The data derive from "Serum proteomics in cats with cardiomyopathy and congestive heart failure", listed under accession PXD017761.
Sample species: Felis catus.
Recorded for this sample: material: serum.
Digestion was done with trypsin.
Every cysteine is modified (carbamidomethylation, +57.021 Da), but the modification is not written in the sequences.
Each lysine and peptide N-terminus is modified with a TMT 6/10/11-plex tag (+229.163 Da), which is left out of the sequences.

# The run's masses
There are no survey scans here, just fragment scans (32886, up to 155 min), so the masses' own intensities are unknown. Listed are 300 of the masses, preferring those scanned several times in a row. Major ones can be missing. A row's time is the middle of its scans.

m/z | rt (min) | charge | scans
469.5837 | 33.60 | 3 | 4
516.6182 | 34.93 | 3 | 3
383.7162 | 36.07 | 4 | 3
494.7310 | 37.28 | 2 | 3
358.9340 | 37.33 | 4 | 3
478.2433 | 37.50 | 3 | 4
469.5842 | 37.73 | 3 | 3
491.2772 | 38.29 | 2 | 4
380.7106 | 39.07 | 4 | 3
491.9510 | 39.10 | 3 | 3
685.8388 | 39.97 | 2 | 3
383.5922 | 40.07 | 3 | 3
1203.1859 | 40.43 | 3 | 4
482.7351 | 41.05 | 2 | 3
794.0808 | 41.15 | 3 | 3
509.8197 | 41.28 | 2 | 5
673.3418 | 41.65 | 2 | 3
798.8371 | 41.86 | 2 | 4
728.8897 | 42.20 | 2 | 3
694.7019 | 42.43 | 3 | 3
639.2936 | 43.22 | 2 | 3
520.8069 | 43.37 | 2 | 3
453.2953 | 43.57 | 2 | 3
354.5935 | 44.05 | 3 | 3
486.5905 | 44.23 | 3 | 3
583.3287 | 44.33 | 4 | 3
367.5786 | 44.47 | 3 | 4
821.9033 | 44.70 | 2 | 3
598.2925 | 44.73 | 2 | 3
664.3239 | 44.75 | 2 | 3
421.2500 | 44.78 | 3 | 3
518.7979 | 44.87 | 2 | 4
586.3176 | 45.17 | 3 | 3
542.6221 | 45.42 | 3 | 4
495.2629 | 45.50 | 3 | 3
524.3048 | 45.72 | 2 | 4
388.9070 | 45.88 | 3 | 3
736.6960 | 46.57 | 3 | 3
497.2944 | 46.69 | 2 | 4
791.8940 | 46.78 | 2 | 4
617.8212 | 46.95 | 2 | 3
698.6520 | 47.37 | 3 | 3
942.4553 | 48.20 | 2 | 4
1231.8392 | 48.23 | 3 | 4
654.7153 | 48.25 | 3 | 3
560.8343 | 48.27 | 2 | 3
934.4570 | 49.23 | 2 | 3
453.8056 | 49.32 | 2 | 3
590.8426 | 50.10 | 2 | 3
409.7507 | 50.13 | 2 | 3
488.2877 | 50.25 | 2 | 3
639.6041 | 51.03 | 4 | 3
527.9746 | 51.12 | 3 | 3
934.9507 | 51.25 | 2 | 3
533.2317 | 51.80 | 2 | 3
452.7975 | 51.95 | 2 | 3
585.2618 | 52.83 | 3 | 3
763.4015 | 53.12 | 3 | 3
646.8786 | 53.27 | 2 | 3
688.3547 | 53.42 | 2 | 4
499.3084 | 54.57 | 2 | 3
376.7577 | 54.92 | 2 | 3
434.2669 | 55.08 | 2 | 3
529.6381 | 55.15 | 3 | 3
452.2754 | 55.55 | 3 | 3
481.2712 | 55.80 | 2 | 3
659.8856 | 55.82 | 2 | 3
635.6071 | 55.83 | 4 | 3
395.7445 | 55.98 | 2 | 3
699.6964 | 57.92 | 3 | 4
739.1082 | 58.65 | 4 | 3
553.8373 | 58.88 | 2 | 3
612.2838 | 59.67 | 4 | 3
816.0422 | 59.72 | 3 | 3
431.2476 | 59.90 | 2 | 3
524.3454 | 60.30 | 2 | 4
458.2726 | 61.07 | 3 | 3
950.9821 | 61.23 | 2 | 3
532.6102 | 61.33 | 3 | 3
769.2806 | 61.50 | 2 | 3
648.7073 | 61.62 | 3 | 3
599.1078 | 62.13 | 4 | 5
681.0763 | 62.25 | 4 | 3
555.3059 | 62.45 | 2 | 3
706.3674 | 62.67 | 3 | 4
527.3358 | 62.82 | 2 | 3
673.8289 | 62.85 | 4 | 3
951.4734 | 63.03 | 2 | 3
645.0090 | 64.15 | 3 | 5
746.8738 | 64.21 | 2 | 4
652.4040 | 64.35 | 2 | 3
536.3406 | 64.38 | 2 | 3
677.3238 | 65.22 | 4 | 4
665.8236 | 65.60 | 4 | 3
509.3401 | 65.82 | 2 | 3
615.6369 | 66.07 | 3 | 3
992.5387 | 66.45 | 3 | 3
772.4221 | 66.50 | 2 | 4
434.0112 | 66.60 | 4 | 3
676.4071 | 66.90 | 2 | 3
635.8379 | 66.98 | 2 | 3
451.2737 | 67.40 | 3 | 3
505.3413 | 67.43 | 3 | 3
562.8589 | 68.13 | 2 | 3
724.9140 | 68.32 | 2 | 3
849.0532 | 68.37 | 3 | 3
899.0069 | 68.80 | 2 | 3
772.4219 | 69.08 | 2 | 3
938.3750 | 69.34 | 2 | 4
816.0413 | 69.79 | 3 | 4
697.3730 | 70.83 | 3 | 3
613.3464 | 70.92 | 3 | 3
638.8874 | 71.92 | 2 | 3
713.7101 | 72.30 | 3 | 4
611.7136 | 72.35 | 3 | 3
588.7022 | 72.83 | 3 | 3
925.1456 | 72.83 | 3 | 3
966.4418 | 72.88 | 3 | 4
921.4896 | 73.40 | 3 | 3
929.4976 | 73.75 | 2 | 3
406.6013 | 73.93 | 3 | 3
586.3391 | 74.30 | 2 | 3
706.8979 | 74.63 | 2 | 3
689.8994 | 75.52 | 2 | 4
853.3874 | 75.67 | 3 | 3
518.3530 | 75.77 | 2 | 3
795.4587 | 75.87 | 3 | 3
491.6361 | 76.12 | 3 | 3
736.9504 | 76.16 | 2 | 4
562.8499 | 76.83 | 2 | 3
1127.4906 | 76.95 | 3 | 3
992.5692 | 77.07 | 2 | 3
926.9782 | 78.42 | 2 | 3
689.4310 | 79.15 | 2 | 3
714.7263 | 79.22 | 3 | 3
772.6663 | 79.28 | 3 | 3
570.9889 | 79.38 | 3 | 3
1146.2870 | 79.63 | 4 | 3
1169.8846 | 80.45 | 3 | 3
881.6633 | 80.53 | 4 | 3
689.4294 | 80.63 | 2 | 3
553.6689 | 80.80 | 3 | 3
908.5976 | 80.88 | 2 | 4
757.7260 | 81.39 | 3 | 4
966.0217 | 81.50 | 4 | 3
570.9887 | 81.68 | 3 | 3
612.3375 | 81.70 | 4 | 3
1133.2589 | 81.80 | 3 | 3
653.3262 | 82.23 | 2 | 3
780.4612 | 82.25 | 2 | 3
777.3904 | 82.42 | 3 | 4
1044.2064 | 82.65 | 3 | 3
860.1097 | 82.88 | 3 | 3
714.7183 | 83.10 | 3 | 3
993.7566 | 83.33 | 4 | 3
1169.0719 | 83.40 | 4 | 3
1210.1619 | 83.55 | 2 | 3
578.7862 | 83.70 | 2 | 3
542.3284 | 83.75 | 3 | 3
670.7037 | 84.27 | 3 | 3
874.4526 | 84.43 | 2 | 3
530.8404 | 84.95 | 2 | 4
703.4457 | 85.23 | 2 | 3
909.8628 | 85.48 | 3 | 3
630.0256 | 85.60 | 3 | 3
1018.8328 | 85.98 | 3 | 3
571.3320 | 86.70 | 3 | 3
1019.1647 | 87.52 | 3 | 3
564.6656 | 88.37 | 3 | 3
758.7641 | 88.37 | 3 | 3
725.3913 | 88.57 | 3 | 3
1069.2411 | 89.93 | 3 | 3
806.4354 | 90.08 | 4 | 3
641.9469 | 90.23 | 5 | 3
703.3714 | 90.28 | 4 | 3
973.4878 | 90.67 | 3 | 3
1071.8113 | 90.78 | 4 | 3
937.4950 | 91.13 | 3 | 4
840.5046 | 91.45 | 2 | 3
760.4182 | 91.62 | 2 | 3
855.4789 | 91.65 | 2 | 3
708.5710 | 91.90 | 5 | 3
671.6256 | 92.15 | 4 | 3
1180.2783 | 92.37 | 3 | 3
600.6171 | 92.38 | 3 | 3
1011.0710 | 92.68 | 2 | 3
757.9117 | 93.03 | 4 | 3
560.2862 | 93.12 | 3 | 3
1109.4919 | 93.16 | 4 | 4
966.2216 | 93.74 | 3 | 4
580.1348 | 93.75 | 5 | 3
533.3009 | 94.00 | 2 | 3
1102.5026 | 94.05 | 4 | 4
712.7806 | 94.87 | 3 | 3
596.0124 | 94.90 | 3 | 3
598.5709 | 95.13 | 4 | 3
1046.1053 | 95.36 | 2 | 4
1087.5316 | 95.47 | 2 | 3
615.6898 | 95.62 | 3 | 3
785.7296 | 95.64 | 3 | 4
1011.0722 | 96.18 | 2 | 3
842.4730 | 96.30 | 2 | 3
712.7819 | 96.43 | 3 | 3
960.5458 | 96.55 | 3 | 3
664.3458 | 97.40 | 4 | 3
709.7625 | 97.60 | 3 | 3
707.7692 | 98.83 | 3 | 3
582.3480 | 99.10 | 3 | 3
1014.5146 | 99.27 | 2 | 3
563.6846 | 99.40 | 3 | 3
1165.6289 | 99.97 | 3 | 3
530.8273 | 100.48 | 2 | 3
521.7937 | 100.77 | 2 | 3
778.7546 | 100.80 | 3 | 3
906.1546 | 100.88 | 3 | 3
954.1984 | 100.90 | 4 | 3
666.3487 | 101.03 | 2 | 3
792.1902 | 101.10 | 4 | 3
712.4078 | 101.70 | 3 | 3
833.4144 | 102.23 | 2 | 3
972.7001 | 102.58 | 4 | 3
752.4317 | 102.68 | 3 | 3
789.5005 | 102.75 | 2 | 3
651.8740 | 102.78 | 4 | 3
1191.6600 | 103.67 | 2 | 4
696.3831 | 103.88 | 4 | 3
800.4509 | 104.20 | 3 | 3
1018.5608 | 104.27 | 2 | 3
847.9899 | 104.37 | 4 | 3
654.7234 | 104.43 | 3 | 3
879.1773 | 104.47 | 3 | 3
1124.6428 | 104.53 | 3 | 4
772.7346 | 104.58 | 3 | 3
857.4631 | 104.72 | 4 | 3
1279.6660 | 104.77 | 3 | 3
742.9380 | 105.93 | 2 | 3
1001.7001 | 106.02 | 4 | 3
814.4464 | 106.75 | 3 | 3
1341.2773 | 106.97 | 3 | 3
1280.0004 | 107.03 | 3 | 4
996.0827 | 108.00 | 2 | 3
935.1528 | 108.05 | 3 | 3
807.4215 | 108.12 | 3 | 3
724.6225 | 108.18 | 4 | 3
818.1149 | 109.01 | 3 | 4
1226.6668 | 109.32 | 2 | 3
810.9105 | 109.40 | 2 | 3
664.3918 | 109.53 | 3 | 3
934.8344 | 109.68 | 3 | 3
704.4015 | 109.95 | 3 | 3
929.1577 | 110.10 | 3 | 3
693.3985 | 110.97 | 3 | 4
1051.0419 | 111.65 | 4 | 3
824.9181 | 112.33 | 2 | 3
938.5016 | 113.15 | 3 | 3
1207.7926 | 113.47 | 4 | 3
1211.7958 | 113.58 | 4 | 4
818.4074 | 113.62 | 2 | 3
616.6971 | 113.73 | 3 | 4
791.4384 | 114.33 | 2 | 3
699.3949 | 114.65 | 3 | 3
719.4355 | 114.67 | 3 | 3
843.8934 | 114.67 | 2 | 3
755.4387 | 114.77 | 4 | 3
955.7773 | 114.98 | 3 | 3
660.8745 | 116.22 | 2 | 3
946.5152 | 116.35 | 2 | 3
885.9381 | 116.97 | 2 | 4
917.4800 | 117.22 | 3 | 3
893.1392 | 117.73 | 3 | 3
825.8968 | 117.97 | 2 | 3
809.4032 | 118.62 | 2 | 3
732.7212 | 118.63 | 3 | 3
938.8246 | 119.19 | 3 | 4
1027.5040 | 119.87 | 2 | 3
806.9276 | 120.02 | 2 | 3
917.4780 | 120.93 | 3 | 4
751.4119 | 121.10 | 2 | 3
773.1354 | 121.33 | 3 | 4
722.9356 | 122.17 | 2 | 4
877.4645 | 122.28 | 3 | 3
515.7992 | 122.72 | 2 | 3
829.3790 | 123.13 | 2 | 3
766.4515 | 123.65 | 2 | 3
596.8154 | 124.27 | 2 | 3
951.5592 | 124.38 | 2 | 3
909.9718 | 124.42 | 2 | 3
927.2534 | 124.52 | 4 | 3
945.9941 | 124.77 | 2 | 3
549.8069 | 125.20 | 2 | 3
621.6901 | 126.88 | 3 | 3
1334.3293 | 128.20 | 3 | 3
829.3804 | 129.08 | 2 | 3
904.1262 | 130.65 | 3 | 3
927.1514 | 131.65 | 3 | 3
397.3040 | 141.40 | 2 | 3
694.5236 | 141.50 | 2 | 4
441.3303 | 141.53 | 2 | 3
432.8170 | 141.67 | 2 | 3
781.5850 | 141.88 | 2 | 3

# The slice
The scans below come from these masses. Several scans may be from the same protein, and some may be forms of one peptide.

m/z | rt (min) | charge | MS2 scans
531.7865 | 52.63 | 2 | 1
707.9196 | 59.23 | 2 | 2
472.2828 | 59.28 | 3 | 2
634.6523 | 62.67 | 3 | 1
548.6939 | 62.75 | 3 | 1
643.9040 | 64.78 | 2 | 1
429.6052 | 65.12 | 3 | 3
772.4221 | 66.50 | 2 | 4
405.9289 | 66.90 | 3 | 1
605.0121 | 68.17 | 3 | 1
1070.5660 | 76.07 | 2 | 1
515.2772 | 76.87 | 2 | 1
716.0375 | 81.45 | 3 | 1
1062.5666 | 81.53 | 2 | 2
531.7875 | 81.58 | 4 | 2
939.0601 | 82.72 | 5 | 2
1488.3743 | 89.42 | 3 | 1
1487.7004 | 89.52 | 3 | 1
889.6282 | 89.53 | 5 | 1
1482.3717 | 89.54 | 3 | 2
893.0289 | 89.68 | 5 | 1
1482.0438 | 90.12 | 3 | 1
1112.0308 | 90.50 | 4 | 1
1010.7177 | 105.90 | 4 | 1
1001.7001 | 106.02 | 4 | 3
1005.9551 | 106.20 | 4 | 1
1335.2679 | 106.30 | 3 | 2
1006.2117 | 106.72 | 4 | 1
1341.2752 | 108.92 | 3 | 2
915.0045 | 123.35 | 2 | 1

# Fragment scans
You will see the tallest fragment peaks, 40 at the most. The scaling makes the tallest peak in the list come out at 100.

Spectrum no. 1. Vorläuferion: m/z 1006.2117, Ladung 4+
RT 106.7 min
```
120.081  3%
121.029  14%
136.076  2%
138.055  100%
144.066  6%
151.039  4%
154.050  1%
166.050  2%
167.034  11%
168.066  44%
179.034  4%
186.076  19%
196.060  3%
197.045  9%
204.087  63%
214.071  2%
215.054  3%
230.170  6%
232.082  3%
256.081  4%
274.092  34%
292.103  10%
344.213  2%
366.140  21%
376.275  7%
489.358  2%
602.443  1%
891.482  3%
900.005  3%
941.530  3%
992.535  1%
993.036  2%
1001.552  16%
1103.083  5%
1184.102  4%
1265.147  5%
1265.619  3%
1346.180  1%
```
Explained peaks:
120.081: imm F
138.055: oxonium HexNAc fragment
144.066: oxonium HexNAc fragment
168.066: oxonium HexNAc-2H2O
186.076: oxonium HexNAc-H2O
204.087: oxonium HexNAc
230.170: intact tag
344.213: b1
366.140: oxonium HexHexNAc
376.275: y1
489.358: y2
602.443: y3
900.005: Y0(2+)
1001.552: Y1(2+)
1103.083: Y2(2+)
1184.102: Y3(2+)
1265.147: Y4(2+)
1346.180: Y5(2+)
Interpretation: NTNFNFTELLK carrying about 2223 Da of N-glycan of unsettled composition (prob. 0.90)
From: Haptoglobin (E3UTY9)

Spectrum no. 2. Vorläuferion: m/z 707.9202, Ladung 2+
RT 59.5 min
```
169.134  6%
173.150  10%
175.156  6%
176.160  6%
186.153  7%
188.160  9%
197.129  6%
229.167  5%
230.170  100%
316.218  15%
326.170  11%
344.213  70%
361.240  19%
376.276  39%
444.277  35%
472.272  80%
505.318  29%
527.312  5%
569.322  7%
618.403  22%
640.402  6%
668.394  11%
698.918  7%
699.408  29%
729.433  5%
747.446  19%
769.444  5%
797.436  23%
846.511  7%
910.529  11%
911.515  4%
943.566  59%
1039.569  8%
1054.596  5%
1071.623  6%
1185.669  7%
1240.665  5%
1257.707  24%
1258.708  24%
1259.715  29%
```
Explained peaks:
169.134: int(PV-CO)
197.129: int(PV)
230.170: intact tag
316.218: a1
326.170: int(PVE)
344.213: b1
376.276: y1
444.277: a2
472.272: b2
505.318: y2
527.312: y7-H2O(2+)
569.322: b3
618.403: y3
640.402: a4
668.394: b4
698.918: precursor-H2O(2+)
699.408: precursor-NH3(2+)
729.433: y4-H2O
747.446: y4
769.444: a5
797.436: b5
846.511: y5
910.529: b6
943.566: y6
1039.569: b7
1054.596: y7-NH3
1071.623: y7
Interpretation: NQPVEIEK (prob. 0.99)
From: Haptoglobin (E3UTY9)

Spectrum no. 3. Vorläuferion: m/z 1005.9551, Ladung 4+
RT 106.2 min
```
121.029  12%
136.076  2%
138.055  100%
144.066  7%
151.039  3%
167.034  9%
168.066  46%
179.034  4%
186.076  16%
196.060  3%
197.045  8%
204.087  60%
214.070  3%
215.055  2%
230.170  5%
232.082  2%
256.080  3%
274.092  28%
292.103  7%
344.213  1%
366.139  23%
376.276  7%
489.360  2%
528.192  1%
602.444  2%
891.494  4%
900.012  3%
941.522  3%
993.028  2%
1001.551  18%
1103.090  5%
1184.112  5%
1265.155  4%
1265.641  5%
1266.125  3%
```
Explained peaks:
138.055: oxonium HexNAc fragment
144.066: oxonium HexNAc fragment
168.066: oxonium HexNAc-2H2O
186.076: oxonium HexNAc-H2O
204.087: oxonium HexNAc
230.170: intact tag
274.092: oxonium NeuAc-H2O
292.103: oxonium NeuAc
344.213: b1
366.139: oxonium HexHexNAc
376.276: y1
489.360: y2
528.192: oxonium Hex2HexNAc
602.444: y3
900.012: Y0(2+)
1001.551: Y1(2+)
1103.090: Y2(2+)
1184.112: Y3(2+)
1265.155: Y4(2+)
Interpretation: NTNFNFTELLK, glycosylated (about 2222 Da of glycan, composition uncertain) (prob. 0.90)
From: Haptoglobin (E3UTY9)

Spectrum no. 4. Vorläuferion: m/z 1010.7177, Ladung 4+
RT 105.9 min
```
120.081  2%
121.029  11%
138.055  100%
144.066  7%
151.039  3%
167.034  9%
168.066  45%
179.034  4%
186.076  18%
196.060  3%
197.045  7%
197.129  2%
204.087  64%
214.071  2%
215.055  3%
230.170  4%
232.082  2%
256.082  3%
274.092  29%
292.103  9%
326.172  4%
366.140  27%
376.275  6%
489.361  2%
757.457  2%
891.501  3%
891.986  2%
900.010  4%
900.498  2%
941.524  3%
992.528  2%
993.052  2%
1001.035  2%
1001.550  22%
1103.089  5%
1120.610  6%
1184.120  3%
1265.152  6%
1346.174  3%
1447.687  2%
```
Explained peaks:
120.081: imm F
138.055: oxonium HexNAc fragment
144.066: oxonium HexNAc fragment
168.066: oxonium HexNAc-2H2O
186.076: oxonium HexNAc-H2O
204.087: oxonium HexNAc
230.170: intact tag
366.140: oxonium HexHexNAc
376.275: y1
489.361: y2
900.010: Y0(2+)
1001.550: Y1(2+)
1103.089: Y2(2+)
1184.120: Y3(2+)
1265.152: Y4(2+)
1346.174: Y5(2+)
Interpretation: NTNFNFTELLK with an N-glycan of about 2239 Da, composition not settled, taking the precursor as the M+2 isotope peak (prob. 0.90)
From: Haptoglobin (E3UTY9)

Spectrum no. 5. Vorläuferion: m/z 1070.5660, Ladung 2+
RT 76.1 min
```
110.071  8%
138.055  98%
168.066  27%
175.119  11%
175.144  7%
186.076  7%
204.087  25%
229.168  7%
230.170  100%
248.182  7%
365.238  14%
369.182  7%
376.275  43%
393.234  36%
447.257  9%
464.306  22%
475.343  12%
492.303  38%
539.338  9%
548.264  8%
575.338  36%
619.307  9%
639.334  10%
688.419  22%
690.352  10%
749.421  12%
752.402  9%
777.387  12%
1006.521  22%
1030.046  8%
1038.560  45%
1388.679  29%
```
Explained peaks:
230.170: intact tag
365.238: a1
376.275: y1
393.234: b1
464.306: a2
475.343: y2
492.303: b2
575.338: b3-CH4SO
639.334: b3
688.419: b4-CH4SO
749.421: y4
1006.521: y6
1038.560: precursor-CH4SO(2+)
Interpretation: YVM[+15.9949]LPVADQENCVK (prob. 0.99)
From: Haptoglobin (E3UTY9)

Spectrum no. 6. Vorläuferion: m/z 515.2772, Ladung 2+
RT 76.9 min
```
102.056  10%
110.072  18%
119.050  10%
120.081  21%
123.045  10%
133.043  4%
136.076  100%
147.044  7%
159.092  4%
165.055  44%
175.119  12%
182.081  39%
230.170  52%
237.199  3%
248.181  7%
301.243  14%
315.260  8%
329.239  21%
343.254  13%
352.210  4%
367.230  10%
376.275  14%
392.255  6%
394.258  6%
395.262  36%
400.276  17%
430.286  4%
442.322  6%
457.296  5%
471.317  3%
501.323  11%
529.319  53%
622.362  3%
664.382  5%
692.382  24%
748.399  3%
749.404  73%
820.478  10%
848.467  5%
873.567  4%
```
Explained peaks:
102.056: imm E
136.076: imm Y
182.081: y1
230.170: intact tag
301.243: a1
329.239: b1
400.276: b2
501.323: a3
529.319: b3
692.382: b4
749.404: b5
820.478: a6
848.467: b6
Interpretation: VAEYGVY (prob. 0.99)
From: Haptoglobin (E3UTY9)

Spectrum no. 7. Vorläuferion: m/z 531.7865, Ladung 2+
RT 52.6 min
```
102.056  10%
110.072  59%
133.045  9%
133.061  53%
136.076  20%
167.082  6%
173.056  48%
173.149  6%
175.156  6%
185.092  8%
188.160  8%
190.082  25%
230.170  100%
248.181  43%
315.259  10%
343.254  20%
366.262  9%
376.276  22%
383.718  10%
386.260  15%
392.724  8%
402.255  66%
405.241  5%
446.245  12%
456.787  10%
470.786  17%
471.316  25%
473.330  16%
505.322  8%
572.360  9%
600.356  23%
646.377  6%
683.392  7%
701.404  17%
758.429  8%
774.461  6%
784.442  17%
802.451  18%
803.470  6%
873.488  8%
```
Explained peaks:
102.056: imm E
133.061: y1
173.056: y2-NH3
190.082: y2
230.170: intact tag
315.259: a1
343.254: b1
471.316: b2
572.360: a3
600.356: b3
683.392: b4-H2O
701.404: b4
774.461: a5
784.442: b5-H2O
802.451: b5
873.488: b6
Interpretation: IQETTAGN (prob. 0.99)
From: Haptoglobin (E3UTY9)

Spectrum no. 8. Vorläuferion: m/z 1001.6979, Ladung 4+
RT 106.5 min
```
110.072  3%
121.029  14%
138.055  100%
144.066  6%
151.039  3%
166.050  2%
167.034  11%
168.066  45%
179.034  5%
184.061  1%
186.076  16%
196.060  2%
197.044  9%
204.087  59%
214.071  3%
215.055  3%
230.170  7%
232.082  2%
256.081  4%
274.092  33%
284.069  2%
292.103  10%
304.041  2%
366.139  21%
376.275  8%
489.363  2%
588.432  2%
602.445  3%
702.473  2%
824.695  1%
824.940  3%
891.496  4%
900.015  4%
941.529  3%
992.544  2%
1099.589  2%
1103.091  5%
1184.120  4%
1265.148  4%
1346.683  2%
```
Explained peaks:
138.055: oxonium HexNAc fragment
144.066: oxonium HexNAc fragment
168.066: oxonium HexNAc-2H2O
186.076: oxonium HexNAc-H2O
204.087: oxonium HexNAc
230.170: intact tag
274.092: oxonium NeuAc-H2O
292.103: oxonium NeuAc
366.139: oxonium HexHexNAc
376.275: y1
489.363: y2
602.445: y3
900.015: Y0(2+)
1103.091: Y2(2+)
1184.120: Y3(2+)
1265.148: Y4(2+)
Interpretation: NTNFN[+2204.7724]FTELLK (prob. 0.90)
From: Haptoglobin (E3UTY9)

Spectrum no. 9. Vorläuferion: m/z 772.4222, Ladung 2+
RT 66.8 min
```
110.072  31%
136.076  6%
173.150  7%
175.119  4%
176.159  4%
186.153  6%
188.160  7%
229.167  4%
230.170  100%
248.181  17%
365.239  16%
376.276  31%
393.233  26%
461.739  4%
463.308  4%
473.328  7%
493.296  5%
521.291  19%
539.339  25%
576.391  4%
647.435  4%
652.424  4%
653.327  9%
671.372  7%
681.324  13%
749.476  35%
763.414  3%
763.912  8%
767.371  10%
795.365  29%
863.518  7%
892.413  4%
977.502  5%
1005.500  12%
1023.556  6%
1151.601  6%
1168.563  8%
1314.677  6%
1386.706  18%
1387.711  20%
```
Explained peaks:
136.076: imm Y
230.170: intact tag
365.239: a1
376.276: y1
393.233: b1
493.296: a2
521.291: b2
539.339: y2
652.424: y3
653.327: a3
681.324: b3
749.476: y4
763.414: precursor-H2O(2+)
763.912: precursor-NH3(2+)
767.371: a4
795.365: b4
863.518: y5
892.413: b5
977.502: a6
1005.500: b6
1023.556: y6
1151.601: y7
1168.563: b7
Interpretation: YQCNPLYK (prob. 0.99)
From: Haptoglobin (E3UTY9)

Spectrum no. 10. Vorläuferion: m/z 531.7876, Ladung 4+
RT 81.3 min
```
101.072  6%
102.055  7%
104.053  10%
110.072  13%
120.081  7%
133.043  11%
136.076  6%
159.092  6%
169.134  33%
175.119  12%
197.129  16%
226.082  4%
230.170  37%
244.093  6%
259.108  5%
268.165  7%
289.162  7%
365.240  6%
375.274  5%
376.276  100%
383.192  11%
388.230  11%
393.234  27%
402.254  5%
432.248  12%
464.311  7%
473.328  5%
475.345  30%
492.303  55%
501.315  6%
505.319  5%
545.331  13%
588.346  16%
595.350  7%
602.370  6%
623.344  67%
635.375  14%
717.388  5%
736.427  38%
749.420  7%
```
Relative to scan 5, the neutral mass is about 16.00 Da lighter. The peaks in common include scan 5's b1, b2, y1, y2 and y4. Moved by the same mass: scan 5's b3 to 623.344.
Explained peaks:
101.072: imm Q
102.055: imm E
104.053: imm M
133.043: imm C(cam)
136.076: imm Y
169.134: int(PV-CO)
197.129: int(PV)
230.170: intact tag
244.093: int(DQ)
268.165: int(PVA)
365.240: a1
376.276: y1
383.192: int(PVAD)
393.234: b1
464.311: a2
475.345: y2
492.303: b2
595.350: a3
623.344: b3
635.375: y3
736.427: b4
749.420: y4
Interpretation: YVMLPVADQENCVK (prob. 0.99)
From: Haptoglobin (E3UTY9)

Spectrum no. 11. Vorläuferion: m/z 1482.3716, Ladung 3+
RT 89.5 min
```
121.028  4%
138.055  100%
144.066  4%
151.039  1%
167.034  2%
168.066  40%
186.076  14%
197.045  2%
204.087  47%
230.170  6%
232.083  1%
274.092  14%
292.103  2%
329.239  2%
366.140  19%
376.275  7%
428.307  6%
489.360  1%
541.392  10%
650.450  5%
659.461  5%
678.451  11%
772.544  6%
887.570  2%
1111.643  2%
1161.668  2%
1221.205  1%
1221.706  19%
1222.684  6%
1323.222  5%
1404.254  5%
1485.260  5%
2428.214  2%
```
Explained peaks:
138.055: oxonium HexNAc fragment
144.066: oxonium HexNAc fragment
168.066: oxonium HexNAc-2H2O
186.076: oxonium HexNAc-H2O
204.087: oxonium HexNAc
230.170: intact tag
274.092: oxonium NeuAc-H2O
292.103: oxonium NeuAc
329.239: b1
366.140: oxonium HexHexNAc
376.275: y1
428.307: b2
489.360: y2
541.392: b3
650.450: a4
659.461: y4
678.451: b4
772.544: y5
887.570: y6
1221.706: Y1(2+)
1404.254: Y3(2+)
Interpretation: VVLHPN[+2204.7724]YSNVDIGLIK selected as M+1 (prob. 0.90)
From: Haptoglobin (E3UTY9)

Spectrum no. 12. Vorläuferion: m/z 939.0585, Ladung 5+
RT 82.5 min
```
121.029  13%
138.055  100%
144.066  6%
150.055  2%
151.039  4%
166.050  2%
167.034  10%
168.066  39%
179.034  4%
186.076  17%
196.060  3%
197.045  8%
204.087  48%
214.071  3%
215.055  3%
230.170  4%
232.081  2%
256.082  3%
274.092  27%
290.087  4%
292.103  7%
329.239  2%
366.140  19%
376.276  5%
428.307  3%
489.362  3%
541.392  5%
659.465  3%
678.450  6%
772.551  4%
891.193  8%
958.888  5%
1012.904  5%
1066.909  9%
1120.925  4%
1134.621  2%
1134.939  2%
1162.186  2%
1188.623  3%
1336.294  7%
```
Explained peaks: no assignments
Interpretation: unassigned

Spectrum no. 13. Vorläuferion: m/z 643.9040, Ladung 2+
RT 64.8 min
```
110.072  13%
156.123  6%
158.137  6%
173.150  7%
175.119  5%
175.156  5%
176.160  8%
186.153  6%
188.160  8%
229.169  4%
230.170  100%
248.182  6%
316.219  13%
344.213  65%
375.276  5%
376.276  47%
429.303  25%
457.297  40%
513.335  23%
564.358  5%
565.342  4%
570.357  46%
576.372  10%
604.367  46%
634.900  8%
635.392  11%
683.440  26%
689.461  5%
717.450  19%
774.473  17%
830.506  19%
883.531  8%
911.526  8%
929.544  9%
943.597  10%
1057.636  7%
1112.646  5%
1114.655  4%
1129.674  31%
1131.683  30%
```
Explained peaks:
110.072: imm H
230.170: intact tag
316.219: a1
344.213: b1
376.276: y1
429.303: a2
457.297: b2
513.335: y2
570.357: y3
576.372: a3
604.367: b3
634.900: precursor-H2O(2+)
635.392: precursor-NH3(2+)
683.440: y4
717.450: b4
774.473: b5
830.506: y5
883.531: a6
911.526: b6
943.597: y6
Interpretation: NLFLGHK (prob. 0.99)
From: Haptoglobin (E3UTY9)

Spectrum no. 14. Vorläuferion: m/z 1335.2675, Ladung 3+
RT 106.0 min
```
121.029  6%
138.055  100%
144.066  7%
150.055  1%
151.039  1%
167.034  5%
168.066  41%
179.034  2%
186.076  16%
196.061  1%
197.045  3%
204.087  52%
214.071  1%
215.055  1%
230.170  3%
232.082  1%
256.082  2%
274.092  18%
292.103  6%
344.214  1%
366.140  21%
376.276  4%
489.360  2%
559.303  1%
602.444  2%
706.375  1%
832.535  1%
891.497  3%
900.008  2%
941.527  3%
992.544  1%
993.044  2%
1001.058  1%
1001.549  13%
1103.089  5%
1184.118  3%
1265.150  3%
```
Explained peaks:
138.055: oxonium HexNAc fragment
144.066: oxonium HexNAc fragment
168.066: oxonium HexNAc-2H2O
186.076: oxonium HexNAc-H2O
204.087: oxonium HexNAc
230.170: intact tag
274.092: oxonium NeuAc-H2O
292.103: oxonium NeuAc
344.214: b1
366.140: oxonium HexHexNAc
376.276: y1
489.360: y2
559.303: b3
602.444: y3
706.375: b4
832.535: y5
900.008: Y0(2+)
1001.549: Y1(2+)
1103.089: Y2(2+)
1184.118: Y3(2+)
1265.150: Y4(2+)
Interpretation: NTNFN[+2204.7724]FTELLK (prob. 0.90)
From: Haptoglobin (E3UTY9)

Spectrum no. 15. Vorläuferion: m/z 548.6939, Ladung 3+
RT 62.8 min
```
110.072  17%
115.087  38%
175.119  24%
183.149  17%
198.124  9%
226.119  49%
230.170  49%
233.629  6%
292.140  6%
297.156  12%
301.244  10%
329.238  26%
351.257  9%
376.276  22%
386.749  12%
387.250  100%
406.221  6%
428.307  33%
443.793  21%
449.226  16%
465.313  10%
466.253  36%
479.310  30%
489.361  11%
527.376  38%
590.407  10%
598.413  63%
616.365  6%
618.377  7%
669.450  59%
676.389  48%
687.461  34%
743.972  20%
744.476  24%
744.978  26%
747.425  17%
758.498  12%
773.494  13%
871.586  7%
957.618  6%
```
Explained peaks:
230.170: intact tag
376.276: y1
387.250: b3(2+)
443.793: b4(2+)
479.310: b5(2+)
489.361: y2
590.407: y3
669.450: y4-H2O
687.461: y4
758.498: y5
773.494: b3
871.586: y6
957.618: b5
Interpretation: AKDIAPTLK (prob. 0.99)
From: Haptoglobin (E3UTY9)

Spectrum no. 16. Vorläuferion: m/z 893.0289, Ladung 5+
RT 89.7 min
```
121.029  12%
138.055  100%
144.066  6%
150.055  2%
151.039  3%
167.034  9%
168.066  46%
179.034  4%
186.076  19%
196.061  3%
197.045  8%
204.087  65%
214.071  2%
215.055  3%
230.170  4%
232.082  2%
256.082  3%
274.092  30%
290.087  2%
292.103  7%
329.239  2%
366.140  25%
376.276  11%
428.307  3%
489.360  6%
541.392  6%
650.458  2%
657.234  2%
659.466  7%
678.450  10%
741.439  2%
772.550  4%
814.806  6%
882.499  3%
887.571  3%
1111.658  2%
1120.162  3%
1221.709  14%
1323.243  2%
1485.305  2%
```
Explained peaks:
138.055: oxonium HexNAc fragment
144.066: oxonium HexNAc fragment
168.066: oxonium HexNAc-2H2O
186.076: oxonium HexNAc-H2O
204.087: oxonium HexNAc
230.170: intact tag
274.092: oxonium NeuAc-H2O
292.103: oxonium NeuAc
329.239: b1
366.140: oxonium HexHexNAc
376.276: y1
428.307: b2
489.360: y2
541.392: b3
650.458: a4
657.234: oxonium HexHexNAcNeuAc
659.466: y4
678.450: b4
772.550: y5
814.806: Y1(3+)
882.499: Y2(3+)
887.571: y6
1120.162: Y0(2+)
1221.709: Y1(2+)
1323.243: Y2(2+)
1485.305: Y4(2+)
Interpretation: VVLHPNYSNVDIGLIK plus an N-glycan near 2222 Da; its composition is open (prob. 0.90)
From: Haptoglobin (E3UTY9)

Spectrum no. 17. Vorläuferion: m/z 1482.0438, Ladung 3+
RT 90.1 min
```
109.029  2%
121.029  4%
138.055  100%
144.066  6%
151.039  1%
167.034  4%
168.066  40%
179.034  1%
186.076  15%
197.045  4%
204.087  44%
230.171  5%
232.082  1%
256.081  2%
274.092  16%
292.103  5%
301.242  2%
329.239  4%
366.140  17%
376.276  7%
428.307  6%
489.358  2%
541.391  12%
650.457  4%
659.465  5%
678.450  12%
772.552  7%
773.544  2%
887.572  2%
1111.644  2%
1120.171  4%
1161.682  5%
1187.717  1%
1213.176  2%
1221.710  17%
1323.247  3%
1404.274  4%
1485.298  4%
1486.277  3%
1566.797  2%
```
Explained peaks:
138.055: oxonium HexNAc fragment
144.066: oxonium HexNAc fragment
168.066: oxonium HexNAc-2H2O
186.076: oxonium HexNAc-H2O
204.087: oxonium HexNAc
230.171: intact tag
274.092: oxonium NeuAc-H2O
292.103: oxonium NeuAc
301.242: a1
329.239: b1
366.140: oxonium HexHexNAc
376.276: y1
428.307: b2
489.358: y2
541.391: b3
650.457: a4
659.465: y4
678.450: b4
772.552: y5
887.572: y6
1120.171: Y0(2+)
1187.717: y9
1221.710: Y1(2+)
1323.247: Y2(2+)
1404.274: Y3(2+)
1485.298: Y4(2+)
Interpretation: VVLHPN[+2204.7724]YSNVDIGLIK (prob. 0.90)
From: Haptoglobin (E3UTY9)

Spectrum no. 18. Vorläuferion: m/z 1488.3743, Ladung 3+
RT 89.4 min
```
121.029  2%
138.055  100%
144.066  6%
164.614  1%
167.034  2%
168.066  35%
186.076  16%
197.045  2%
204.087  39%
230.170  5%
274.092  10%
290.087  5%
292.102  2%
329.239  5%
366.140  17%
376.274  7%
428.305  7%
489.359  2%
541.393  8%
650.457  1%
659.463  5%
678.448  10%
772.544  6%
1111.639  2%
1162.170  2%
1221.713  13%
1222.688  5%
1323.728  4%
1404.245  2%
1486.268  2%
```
Explained peaks: no assignments
Interpretation: no reliable match

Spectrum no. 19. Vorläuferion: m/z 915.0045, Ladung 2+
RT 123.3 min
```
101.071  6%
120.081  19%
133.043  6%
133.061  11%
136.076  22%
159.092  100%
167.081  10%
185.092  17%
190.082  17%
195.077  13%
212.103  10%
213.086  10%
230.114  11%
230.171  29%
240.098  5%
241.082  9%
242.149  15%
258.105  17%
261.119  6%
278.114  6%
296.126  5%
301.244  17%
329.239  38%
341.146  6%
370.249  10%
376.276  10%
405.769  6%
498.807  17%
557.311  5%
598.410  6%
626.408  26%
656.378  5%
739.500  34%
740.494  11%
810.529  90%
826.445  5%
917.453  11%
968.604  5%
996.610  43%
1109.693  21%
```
Compared with scan 7, this peptide measures about 766.44 Da heavier. Shared peaks include scan 7's y1 and y2. Moved by the same mass: that scan's b1 to 1109.693 (b8 here).
Explained peaks:
101.071: imm Q
133.061: y1
159.092: imm W
167.081: int(PS-H2O)
185.092: int(PS)
190.082: y2
212.103: int(TAG-H2O)
230.114: int(TAG)
230.171: intact tag
242.149: int(IQ)
261.119: y3
301.244: a1
329.239: b1
598.410: a4
626.408: b4
810.529: b6
996.610: b7
1109.693: b8
Interpretation: VPSILAWIQETTAGN (prob. 0.99)
From: Haptoglobin (E3UTY9)

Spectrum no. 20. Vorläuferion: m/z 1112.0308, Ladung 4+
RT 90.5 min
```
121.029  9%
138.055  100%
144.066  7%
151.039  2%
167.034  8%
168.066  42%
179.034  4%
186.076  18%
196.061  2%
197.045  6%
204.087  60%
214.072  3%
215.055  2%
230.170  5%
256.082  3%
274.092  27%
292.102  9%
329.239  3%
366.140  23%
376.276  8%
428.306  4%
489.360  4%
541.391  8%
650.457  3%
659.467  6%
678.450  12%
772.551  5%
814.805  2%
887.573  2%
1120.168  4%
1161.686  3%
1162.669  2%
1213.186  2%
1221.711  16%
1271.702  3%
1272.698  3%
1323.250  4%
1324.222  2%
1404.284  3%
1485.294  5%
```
Explained peaks:
138.055: oxonium HexNAc fragment
144.066: oxonium HexNAc fragment
168.066: oxonium HexNAc-2H2O
186.076: oxonium HexNAc-H2O
204.087: oxonium HexNAc
230.170: intact tag
274.092: oxonium NeuAc-H2O
292.102: oxonium NeuAc
329.239: b1
366.140: oxonium HexHexNAc
376.276: y1
428.306: b2
489.360: y2
541.391: b3
650.457: a4
659.467: y4
678.450: b4
772.551: y5
814.805: Y1(3+)
887.573: y6
1120.168: Y0(2+)
1221.711: Y1(2+)
1323.250: Y2(2+)
1404.284: Y3(2+)
1485.294: Y4(2+)
Interpretation: VVLHPN[+2204.7724]YSNVDIGLIK selected as M+1 (prob. 0.90)
From: Haptoglobin (E3UTY9)

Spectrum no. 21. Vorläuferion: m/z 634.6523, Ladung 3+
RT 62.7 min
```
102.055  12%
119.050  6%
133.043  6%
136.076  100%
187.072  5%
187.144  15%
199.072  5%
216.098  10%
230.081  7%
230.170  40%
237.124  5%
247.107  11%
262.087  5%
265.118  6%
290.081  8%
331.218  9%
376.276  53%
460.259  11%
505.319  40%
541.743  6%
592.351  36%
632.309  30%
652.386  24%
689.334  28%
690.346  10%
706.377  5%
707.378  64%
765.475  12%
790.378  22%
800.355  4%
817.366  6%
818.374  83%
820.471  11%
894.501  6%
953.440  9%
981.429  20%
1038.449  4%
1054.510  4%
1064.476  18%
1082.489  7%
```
Explained peaks:
102.055: imm E
136.076: imm Y
187.072: int(EG)
230.170: intact tag
237.124: int(YT-CO)
247.107: int(YT-H2O)
265.118: int(YT)
331.218: b1
376.276: y1
460.259: b2
505.319: y2
592.351: y3
632.309: b4
689.334: b5
690.346: y4-NH3
707.378: y4
790.378: a6
818.374: b6
953.440: a7
981.429: b7
1064.476: b8-H2O
1082.489: b8
Interpretation: TEGDGEYTLN[+0.9840]SEK (prob. 0.99)
From: Haptoglobin (E3UTY9)

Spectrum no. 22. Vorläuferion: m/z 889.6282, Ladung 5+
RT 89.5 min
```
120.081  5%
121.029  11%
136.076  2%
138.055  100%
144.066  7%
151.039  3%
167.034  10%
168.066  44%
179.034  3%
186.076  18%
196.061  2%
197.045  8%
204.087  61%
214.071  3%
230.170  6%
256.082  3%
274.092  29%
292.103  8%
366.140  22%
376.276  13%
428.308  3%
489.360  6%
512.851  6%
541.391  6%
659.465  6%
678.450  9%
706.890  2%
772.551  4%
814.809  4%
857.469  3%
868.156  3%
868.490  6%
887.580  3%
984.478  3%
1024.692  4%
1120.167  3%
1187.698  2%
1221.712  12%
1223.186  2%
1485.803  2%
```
Explained peaks:
136.076: imm Y
138.055: oxonium HexNAc fragment
144.066: oxonium HexNAc fragment
168.066: oxonium HexNAc-2H2O
186.076: oxonium HexNAc-H2O
204.087: oxonium HexNAc
230.170: intact tag
274.092: oxonium NeuAc-H2O
292.103: oxonium NeuAc
366.140: oxonium HexHexNAc
376.276: y1
428.308: b2
489.360: y2
541.391: b3
659.465: y4
678.450: b4
772.551: y5
814.809: Y1(3+)
887.580: y6
1120.167: Y0(2+)
1221.712: Y1(2+)
Interpretation: VVLHPN[+2204.7724]YSNVDIGLIK (prob. 0.90)
From: Haptoglobin (E3UTY9)

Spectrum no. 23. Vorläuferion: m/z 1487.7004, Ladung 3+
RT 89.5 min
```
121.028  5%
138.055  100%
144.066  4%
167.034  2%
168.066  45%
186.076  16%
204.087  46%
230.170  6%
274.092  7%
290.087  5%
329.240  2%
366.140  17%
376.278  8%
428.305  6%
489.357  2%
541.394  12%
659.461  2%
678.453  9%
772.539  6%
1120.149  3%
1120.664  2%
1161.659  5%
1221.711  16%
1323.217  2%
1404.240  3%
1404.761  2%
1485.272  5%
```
Explained peaks:
138.055: oxonium HexNAc fragment
144.066: oxonium HexNAc fragment
168.066: oxonium HexNAc-2H2O
186.076: oxonium HexNAc-H2O
204.087: oxonium HexNAc
230.170: intact tag
274.092: oxonium NeuAc-H2O
329.240: b1
366.140: oxonium HexHexNAc
376.278: y1
428.305: b2
489.357: y2
541.394: b3
659.461: y4
678.453: b4
772.539: y5
1120.149: Y0(2+)
1221.711: Y1(2+)
1323.217: Y2(2+)
1485.272: Y4(2+)
Interpretation: VVLHPNYSNVDIGLIK carrying about 2222 Da of N-glycan of unsettled composition (prob. 0.90)
From: Haptoglobin (E3UTY9)

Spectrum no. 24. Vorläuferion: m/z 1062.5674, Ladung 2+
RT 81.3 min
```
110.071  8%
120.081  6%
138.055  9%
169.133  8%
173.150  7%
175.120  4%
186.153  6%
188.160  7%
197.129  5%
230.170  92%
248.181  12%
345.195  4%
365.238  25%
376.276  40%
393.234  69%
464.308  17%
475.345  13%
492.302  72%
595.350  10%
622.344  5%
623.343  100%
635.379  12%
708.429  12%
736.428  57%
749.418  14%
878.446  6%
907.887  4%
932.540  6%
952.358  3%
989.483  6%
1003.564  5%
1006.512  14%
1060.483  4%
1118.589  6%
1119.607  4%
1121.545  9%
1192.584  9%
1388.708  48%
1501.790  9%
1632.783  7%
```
The same neutral mass as scan 10, in a different charge state and at about the same time. Shared peaks include scan 10's b1, b2, b3, b4, y1, y2, y3 and y4.
Explained peaks:
169.133: int(PV-CO)
197.129: int(PV)
230.170: intact tag
365.238: a1
376.276: y1
393.234: b1
464.308: a2
475.345: y2
492.302: b2
595.350: a3
623.343: b3
635.379: y3
708.429: a4
736.428: b4
749.418: y4
932.540: b6
1006.512: y6
1121.545: y7
1192.584: y8
1388.708: y10
1501.790: y11
Interpretation: YVMLPVADQENCVK (prob. 0.99)
From: Haptoglobin (E3UTY9)

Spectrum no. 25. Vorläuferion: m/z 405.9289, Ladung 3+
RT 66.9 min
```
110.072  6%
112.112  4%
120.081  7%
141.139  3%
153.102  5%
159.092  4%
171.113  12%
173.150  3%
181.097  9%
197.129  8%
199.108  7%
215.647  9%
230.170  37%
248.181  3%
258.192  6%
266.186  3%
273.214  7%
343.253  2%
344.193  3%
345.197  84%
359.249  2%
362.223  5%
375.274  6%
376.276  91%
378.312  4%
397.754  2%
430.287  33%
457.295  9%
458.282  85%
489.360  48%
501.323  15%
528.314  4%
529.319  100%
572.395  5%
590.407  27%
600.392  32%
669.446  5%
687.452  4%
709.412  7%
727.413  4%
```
Against scan 15, the neutral mass is about 428.30 Da lighter. The peaks in common include scan 15's y1, y2 and y3. Moved by the same mass: that scan's b3 to 345.197 (b1 here), b5 to 529.319 (b3 here).
Explained peaks:
171.113: int(PT-CO)
181.097: int(PT-H2O)
199.108: int(PT)
230.170: intact tag
345.197: b1
359.249: y1-NH3
376.276: y1
430.287: a2
458.282: b2
489.360: y2
501.323: a3
529.319: b3
572.395: y3-H2O
590.407: y3
669.446: y4-H2O
709.412: b5-H2O
727.413: b5
Interpretation: DIAPTLK (prob. 0.99)
From: Haptoglobin (E3UTY9)

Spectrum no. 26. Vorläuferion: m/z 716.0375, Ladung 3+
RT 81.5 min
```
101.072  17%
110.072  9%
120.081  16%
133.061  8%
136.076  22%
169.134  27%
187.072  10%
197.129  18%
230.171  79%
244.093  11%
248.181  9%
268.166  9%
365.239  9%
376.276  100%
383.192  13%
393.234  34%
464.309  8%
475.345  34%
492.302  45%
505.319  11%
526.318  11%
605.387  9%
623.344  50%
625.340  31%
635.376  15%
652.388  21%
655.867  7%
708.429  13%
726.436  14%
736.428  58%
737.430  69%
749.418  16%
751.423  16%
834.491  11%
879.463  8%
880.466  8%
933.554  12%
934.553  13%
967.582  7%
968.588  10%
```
Against scan 10, the neutral mass is about 21.97 Da heavier. The peaks in common include scan 10's b1, b2, b3, b4, y1, y2, y3 and y4.
Explained peaks:
101.072: imm Q
136.076: imm Y
169.134: int(PV-CO)
187.072: int(AD)
197.129: int(PV)
230.171: intact tag
244.093: int(DQ)
268.166: int(PVA)
365.239: a1
376.276: y1
383.192: int(PVAD)
393.234: b1
464.309: a2
475.345: y2
492.302: b2
623.344: b3
635.376: y3
708.429: a4
736.428: b4
749.418: y4
Interpretation: YVMLPVADQENCVK with a sodium ion in place of a proton (+21.982 Da) (unlocalised) (prob. 0.90)
From: Haptoglobin (E3UTY9)

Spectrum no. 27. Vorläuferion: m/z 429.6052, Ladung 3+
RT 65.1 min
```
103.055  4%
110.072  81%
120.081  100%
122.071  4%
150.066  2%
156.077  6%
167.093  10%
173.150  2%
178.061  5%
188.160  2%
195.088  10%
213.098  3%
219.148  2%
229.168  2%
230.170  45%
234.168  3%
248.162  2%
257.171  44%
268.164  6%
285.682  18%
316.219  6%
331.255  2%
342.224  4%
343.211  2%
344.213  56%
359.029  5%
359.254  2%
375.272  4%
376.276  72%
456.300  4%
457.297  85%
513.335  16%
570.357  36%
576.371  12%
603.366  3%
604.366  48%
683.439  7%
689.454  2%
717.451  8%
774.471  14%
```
The same neutral mass as scan 13, at another charge and at about the same time. The peaks in common include that scan's b2, b3, b4, b5, y1, y2, y3 and y4.
Explained peaks:
110.072: imm H
120.081: imm F
167.093: int(GH-CO)
195.088: int(GH)
230.170: intact tag
257.171: y2(2+)
285.682: y3(2+)
316.219: a1
342.224: y4(2+)
344.213: b1
359.254: y1-NH3
376.276: y1
457.297: b2
513.335: y2
570.357: y3
576.371: a3
604.366: b3
683.439: y4
689.454: a4
717.451: b4
774.471: b5
Interpretation: NLFLGHK (prob. 0.99)
From: Haptoglobin (E3UTY9)

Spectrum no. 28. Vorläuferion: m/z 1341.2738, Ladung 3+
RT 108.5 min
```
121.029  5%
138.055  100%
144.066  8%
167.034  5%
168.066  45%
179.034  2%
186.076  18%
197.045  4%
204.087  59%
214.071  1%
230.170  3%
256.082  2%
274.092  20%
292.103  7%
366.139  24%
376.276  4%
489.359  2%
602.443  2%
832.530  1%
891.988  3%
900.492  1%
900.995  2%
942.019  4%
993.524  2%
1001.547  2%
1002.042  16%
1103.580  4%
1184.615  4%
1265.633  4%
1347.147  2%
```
Explained peaks: no assignments
Interpretation: unidentified

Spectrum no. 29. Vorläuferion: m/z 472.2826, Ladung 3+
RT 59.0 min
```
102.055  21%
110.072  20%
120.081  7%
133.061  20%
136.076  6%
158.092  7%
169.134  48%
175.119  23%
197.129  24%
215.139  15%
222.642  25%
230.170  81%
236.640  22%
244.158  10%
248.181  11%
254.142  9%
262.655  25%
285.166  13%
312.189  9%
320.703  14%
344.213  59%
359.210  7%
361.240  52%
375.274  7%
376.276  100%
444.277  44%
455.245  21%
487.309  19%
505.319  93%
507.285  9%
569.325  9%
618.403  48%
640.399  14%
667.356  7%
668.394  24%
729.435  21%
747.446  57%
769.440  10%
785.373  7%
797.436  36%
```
The same neutral mass as scan 2, in a different charge state and at about the same time. The peaks in common include that scan's b1, b3, b4, b5, y1, y2, y3 and y4.
Explained peaks:
102.055: imm E
169.134: int(PV-CO)
197.129: int(PV)
230.170: intact tag
244.158: y2-H2O(2+)
344.213: b1
376.276: y1
444.277: a2
455.245: b2-NH3
487.309: y2-H2O
505.319: y2
569.325: b3
618.403: y3
640.399: a4
668.394: b4
729.435: y4-H2O
747.446: y4
769.440: a5
797.436: b5
Interpretation: NQPVEIEK (prob. 0.99)
From: Haptoglobin (E3UTY9)

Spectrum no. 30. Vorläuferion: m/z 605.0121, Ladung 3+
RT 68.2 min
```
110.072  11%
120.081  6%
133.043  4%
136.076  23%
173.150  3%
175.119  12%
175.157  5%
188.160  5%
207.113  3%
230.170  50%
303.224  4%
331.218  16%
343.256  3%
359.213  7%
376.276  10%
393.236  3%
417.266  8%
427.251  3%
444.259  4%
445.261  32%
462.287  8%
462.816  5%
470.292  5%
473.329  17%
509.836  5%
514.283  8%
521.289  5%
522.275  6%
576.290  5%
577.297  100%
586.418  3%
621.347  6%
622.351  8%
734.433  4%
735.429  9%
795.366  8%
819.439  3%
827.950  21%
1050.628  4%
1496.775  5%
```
Against scan 9, the neutral mass is about 269.18 Da heavier. Shared peaks include that scan's b1, b2 and b4.
Explained peaks:
133.043: imm C(cam)
136.076: imm Y
175.119: y1
230.170: intact tag
393.236: b1
509.836: y6(2+)
521.289: b2
795.366: b4
Interpretation: YQCNPLYKLR (prob. 0.65)
From: Haptoglobin (E3UTY9), if the peptide is right

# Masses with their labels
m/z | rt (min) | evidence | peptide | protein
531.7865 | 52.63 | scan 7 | IQETTAGN | Haptoglobin (E3UTY9)
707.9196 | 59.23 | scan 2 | NQPVEIEK | Haptoglobin (E3UTY9)
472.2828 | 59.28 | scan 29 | NQPVEIEK | Haptoglobin (E3UTY9)
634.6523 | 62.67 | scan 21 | TEGDGEYTLN[+0.9840]SEK | Haptoglobin (E3UTY9)
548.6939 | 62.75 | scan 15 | AKDIAPTLK | Haptoglobin (E3UTY9)
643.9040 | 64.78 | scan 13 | NLFLGHK | Haptoglobin (E3UTY9)
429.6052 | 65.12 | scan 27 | NLFLGHK | Haptoglobin (E3UTY9)
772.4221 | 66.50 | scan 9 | YQCNPLYK | Haptoglobin (E3UTY9)
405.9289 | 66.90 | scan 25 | DIAPTLK | Haptoglobin (E3UTY9)
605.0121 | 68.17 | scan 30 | YQCNPLYKLR (uncertain) | Haptoglobin (E3UTY9), if the peptide is right
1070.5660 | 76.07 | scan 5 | YVM[+15.9949]LPVADQENCVK | Haptoglobin (E3UTY9)
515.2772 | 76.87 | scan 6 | VAEYGVY | Haptoglobin (E3UTY9)
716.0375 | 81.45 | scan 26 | YVMLPVADQENCVK with a sodium ion in place of a proton (+21.982 Da) (unlocalised) | Haptoglobin (E3UTY9)
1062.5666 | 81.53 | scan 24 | YVMLPVADQENCVK | Haptoglobin (E3UTY9)
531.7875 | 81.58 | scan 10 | YVMLPVADQENCVK | Haptoglobin (E3UTY9)
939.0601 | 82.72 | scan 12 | not assigned | -
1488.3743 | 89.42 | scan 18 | not assigned | -
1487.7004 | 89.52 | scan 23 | VVLHPNYSNVDIGLIK carrying about 2222 Da of N-glycan of unsettled composition | Haptoglobin (E3UTY9)
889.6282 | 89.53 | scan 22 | VVLHPN[+2204.7724]YSNVDIGLIK | Haptoglobin (E3UTY9)
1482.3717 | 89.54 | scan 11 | VVLHPN[+2204.7724]YSNVDIGLIK selected as M+1 | Haptoglobin (E3UTY9)
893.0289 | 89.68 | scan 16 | VVLHPNYSNVDIGLIK, glycosylated (about 2222 Da of glycan, composition uncertain) | Haptoglobin (E3UTY9)
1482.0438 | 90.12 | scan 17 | VVLHPN[+2204.7724]YSNVDIGLIK | Haptoglobin (E3UTY9)
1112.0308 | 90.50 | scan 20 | VVLHPN[+2204.7724]YSNVDIGLIK selected as M+1 | Haptoglobin (E3UTY9)
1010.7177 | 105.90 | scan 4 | NTNFNFTELLK plus an N-glycan near 2239 Da; its composition is open, taking the precursor as the M+2 isotope peak | Haptoglobin (E3UTY9)
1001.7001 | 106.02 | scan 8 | NTNFN[+2204.7724]FTELLK | Haptoglobin (E3UTY9)
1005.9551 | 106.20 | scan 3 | NTNFNFTELLK, glycosylated (about 2222 Da of glycan, composition uncertain) | Haptoglobin (E3UTY9)
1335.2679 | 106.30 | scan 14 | NTNFN[+2204.7724]FTELLK | Haptoglobin (E3UTY9)
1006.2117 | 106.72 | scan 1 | NTNFNFTELLK plus an N-glycan near 2223 Da; its composition is open | Haptoglobin (E3UTY9)
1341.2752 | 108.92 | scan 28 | not assigned | -
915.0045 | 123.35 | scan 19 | VPSILAWIQETTAGN | Haptoglobin (E3UTY9)

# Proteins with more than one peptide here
- Scans 1, 2, 3, 4, 5, 6, 7, 8, 9, 10, 11, 13, 14, 15, 16, 17, 19, 20, 21, 22, 23, 24, 25, 26, 27 and 29: 12 peptides of Haptoglobin (E3UTY9). These scans cover residues 50-57, 60-72, 144-150, 155-163, 169-192, 228-252, 324-330 and 333-347 of its 347 residues. Scan 30 may belong here too.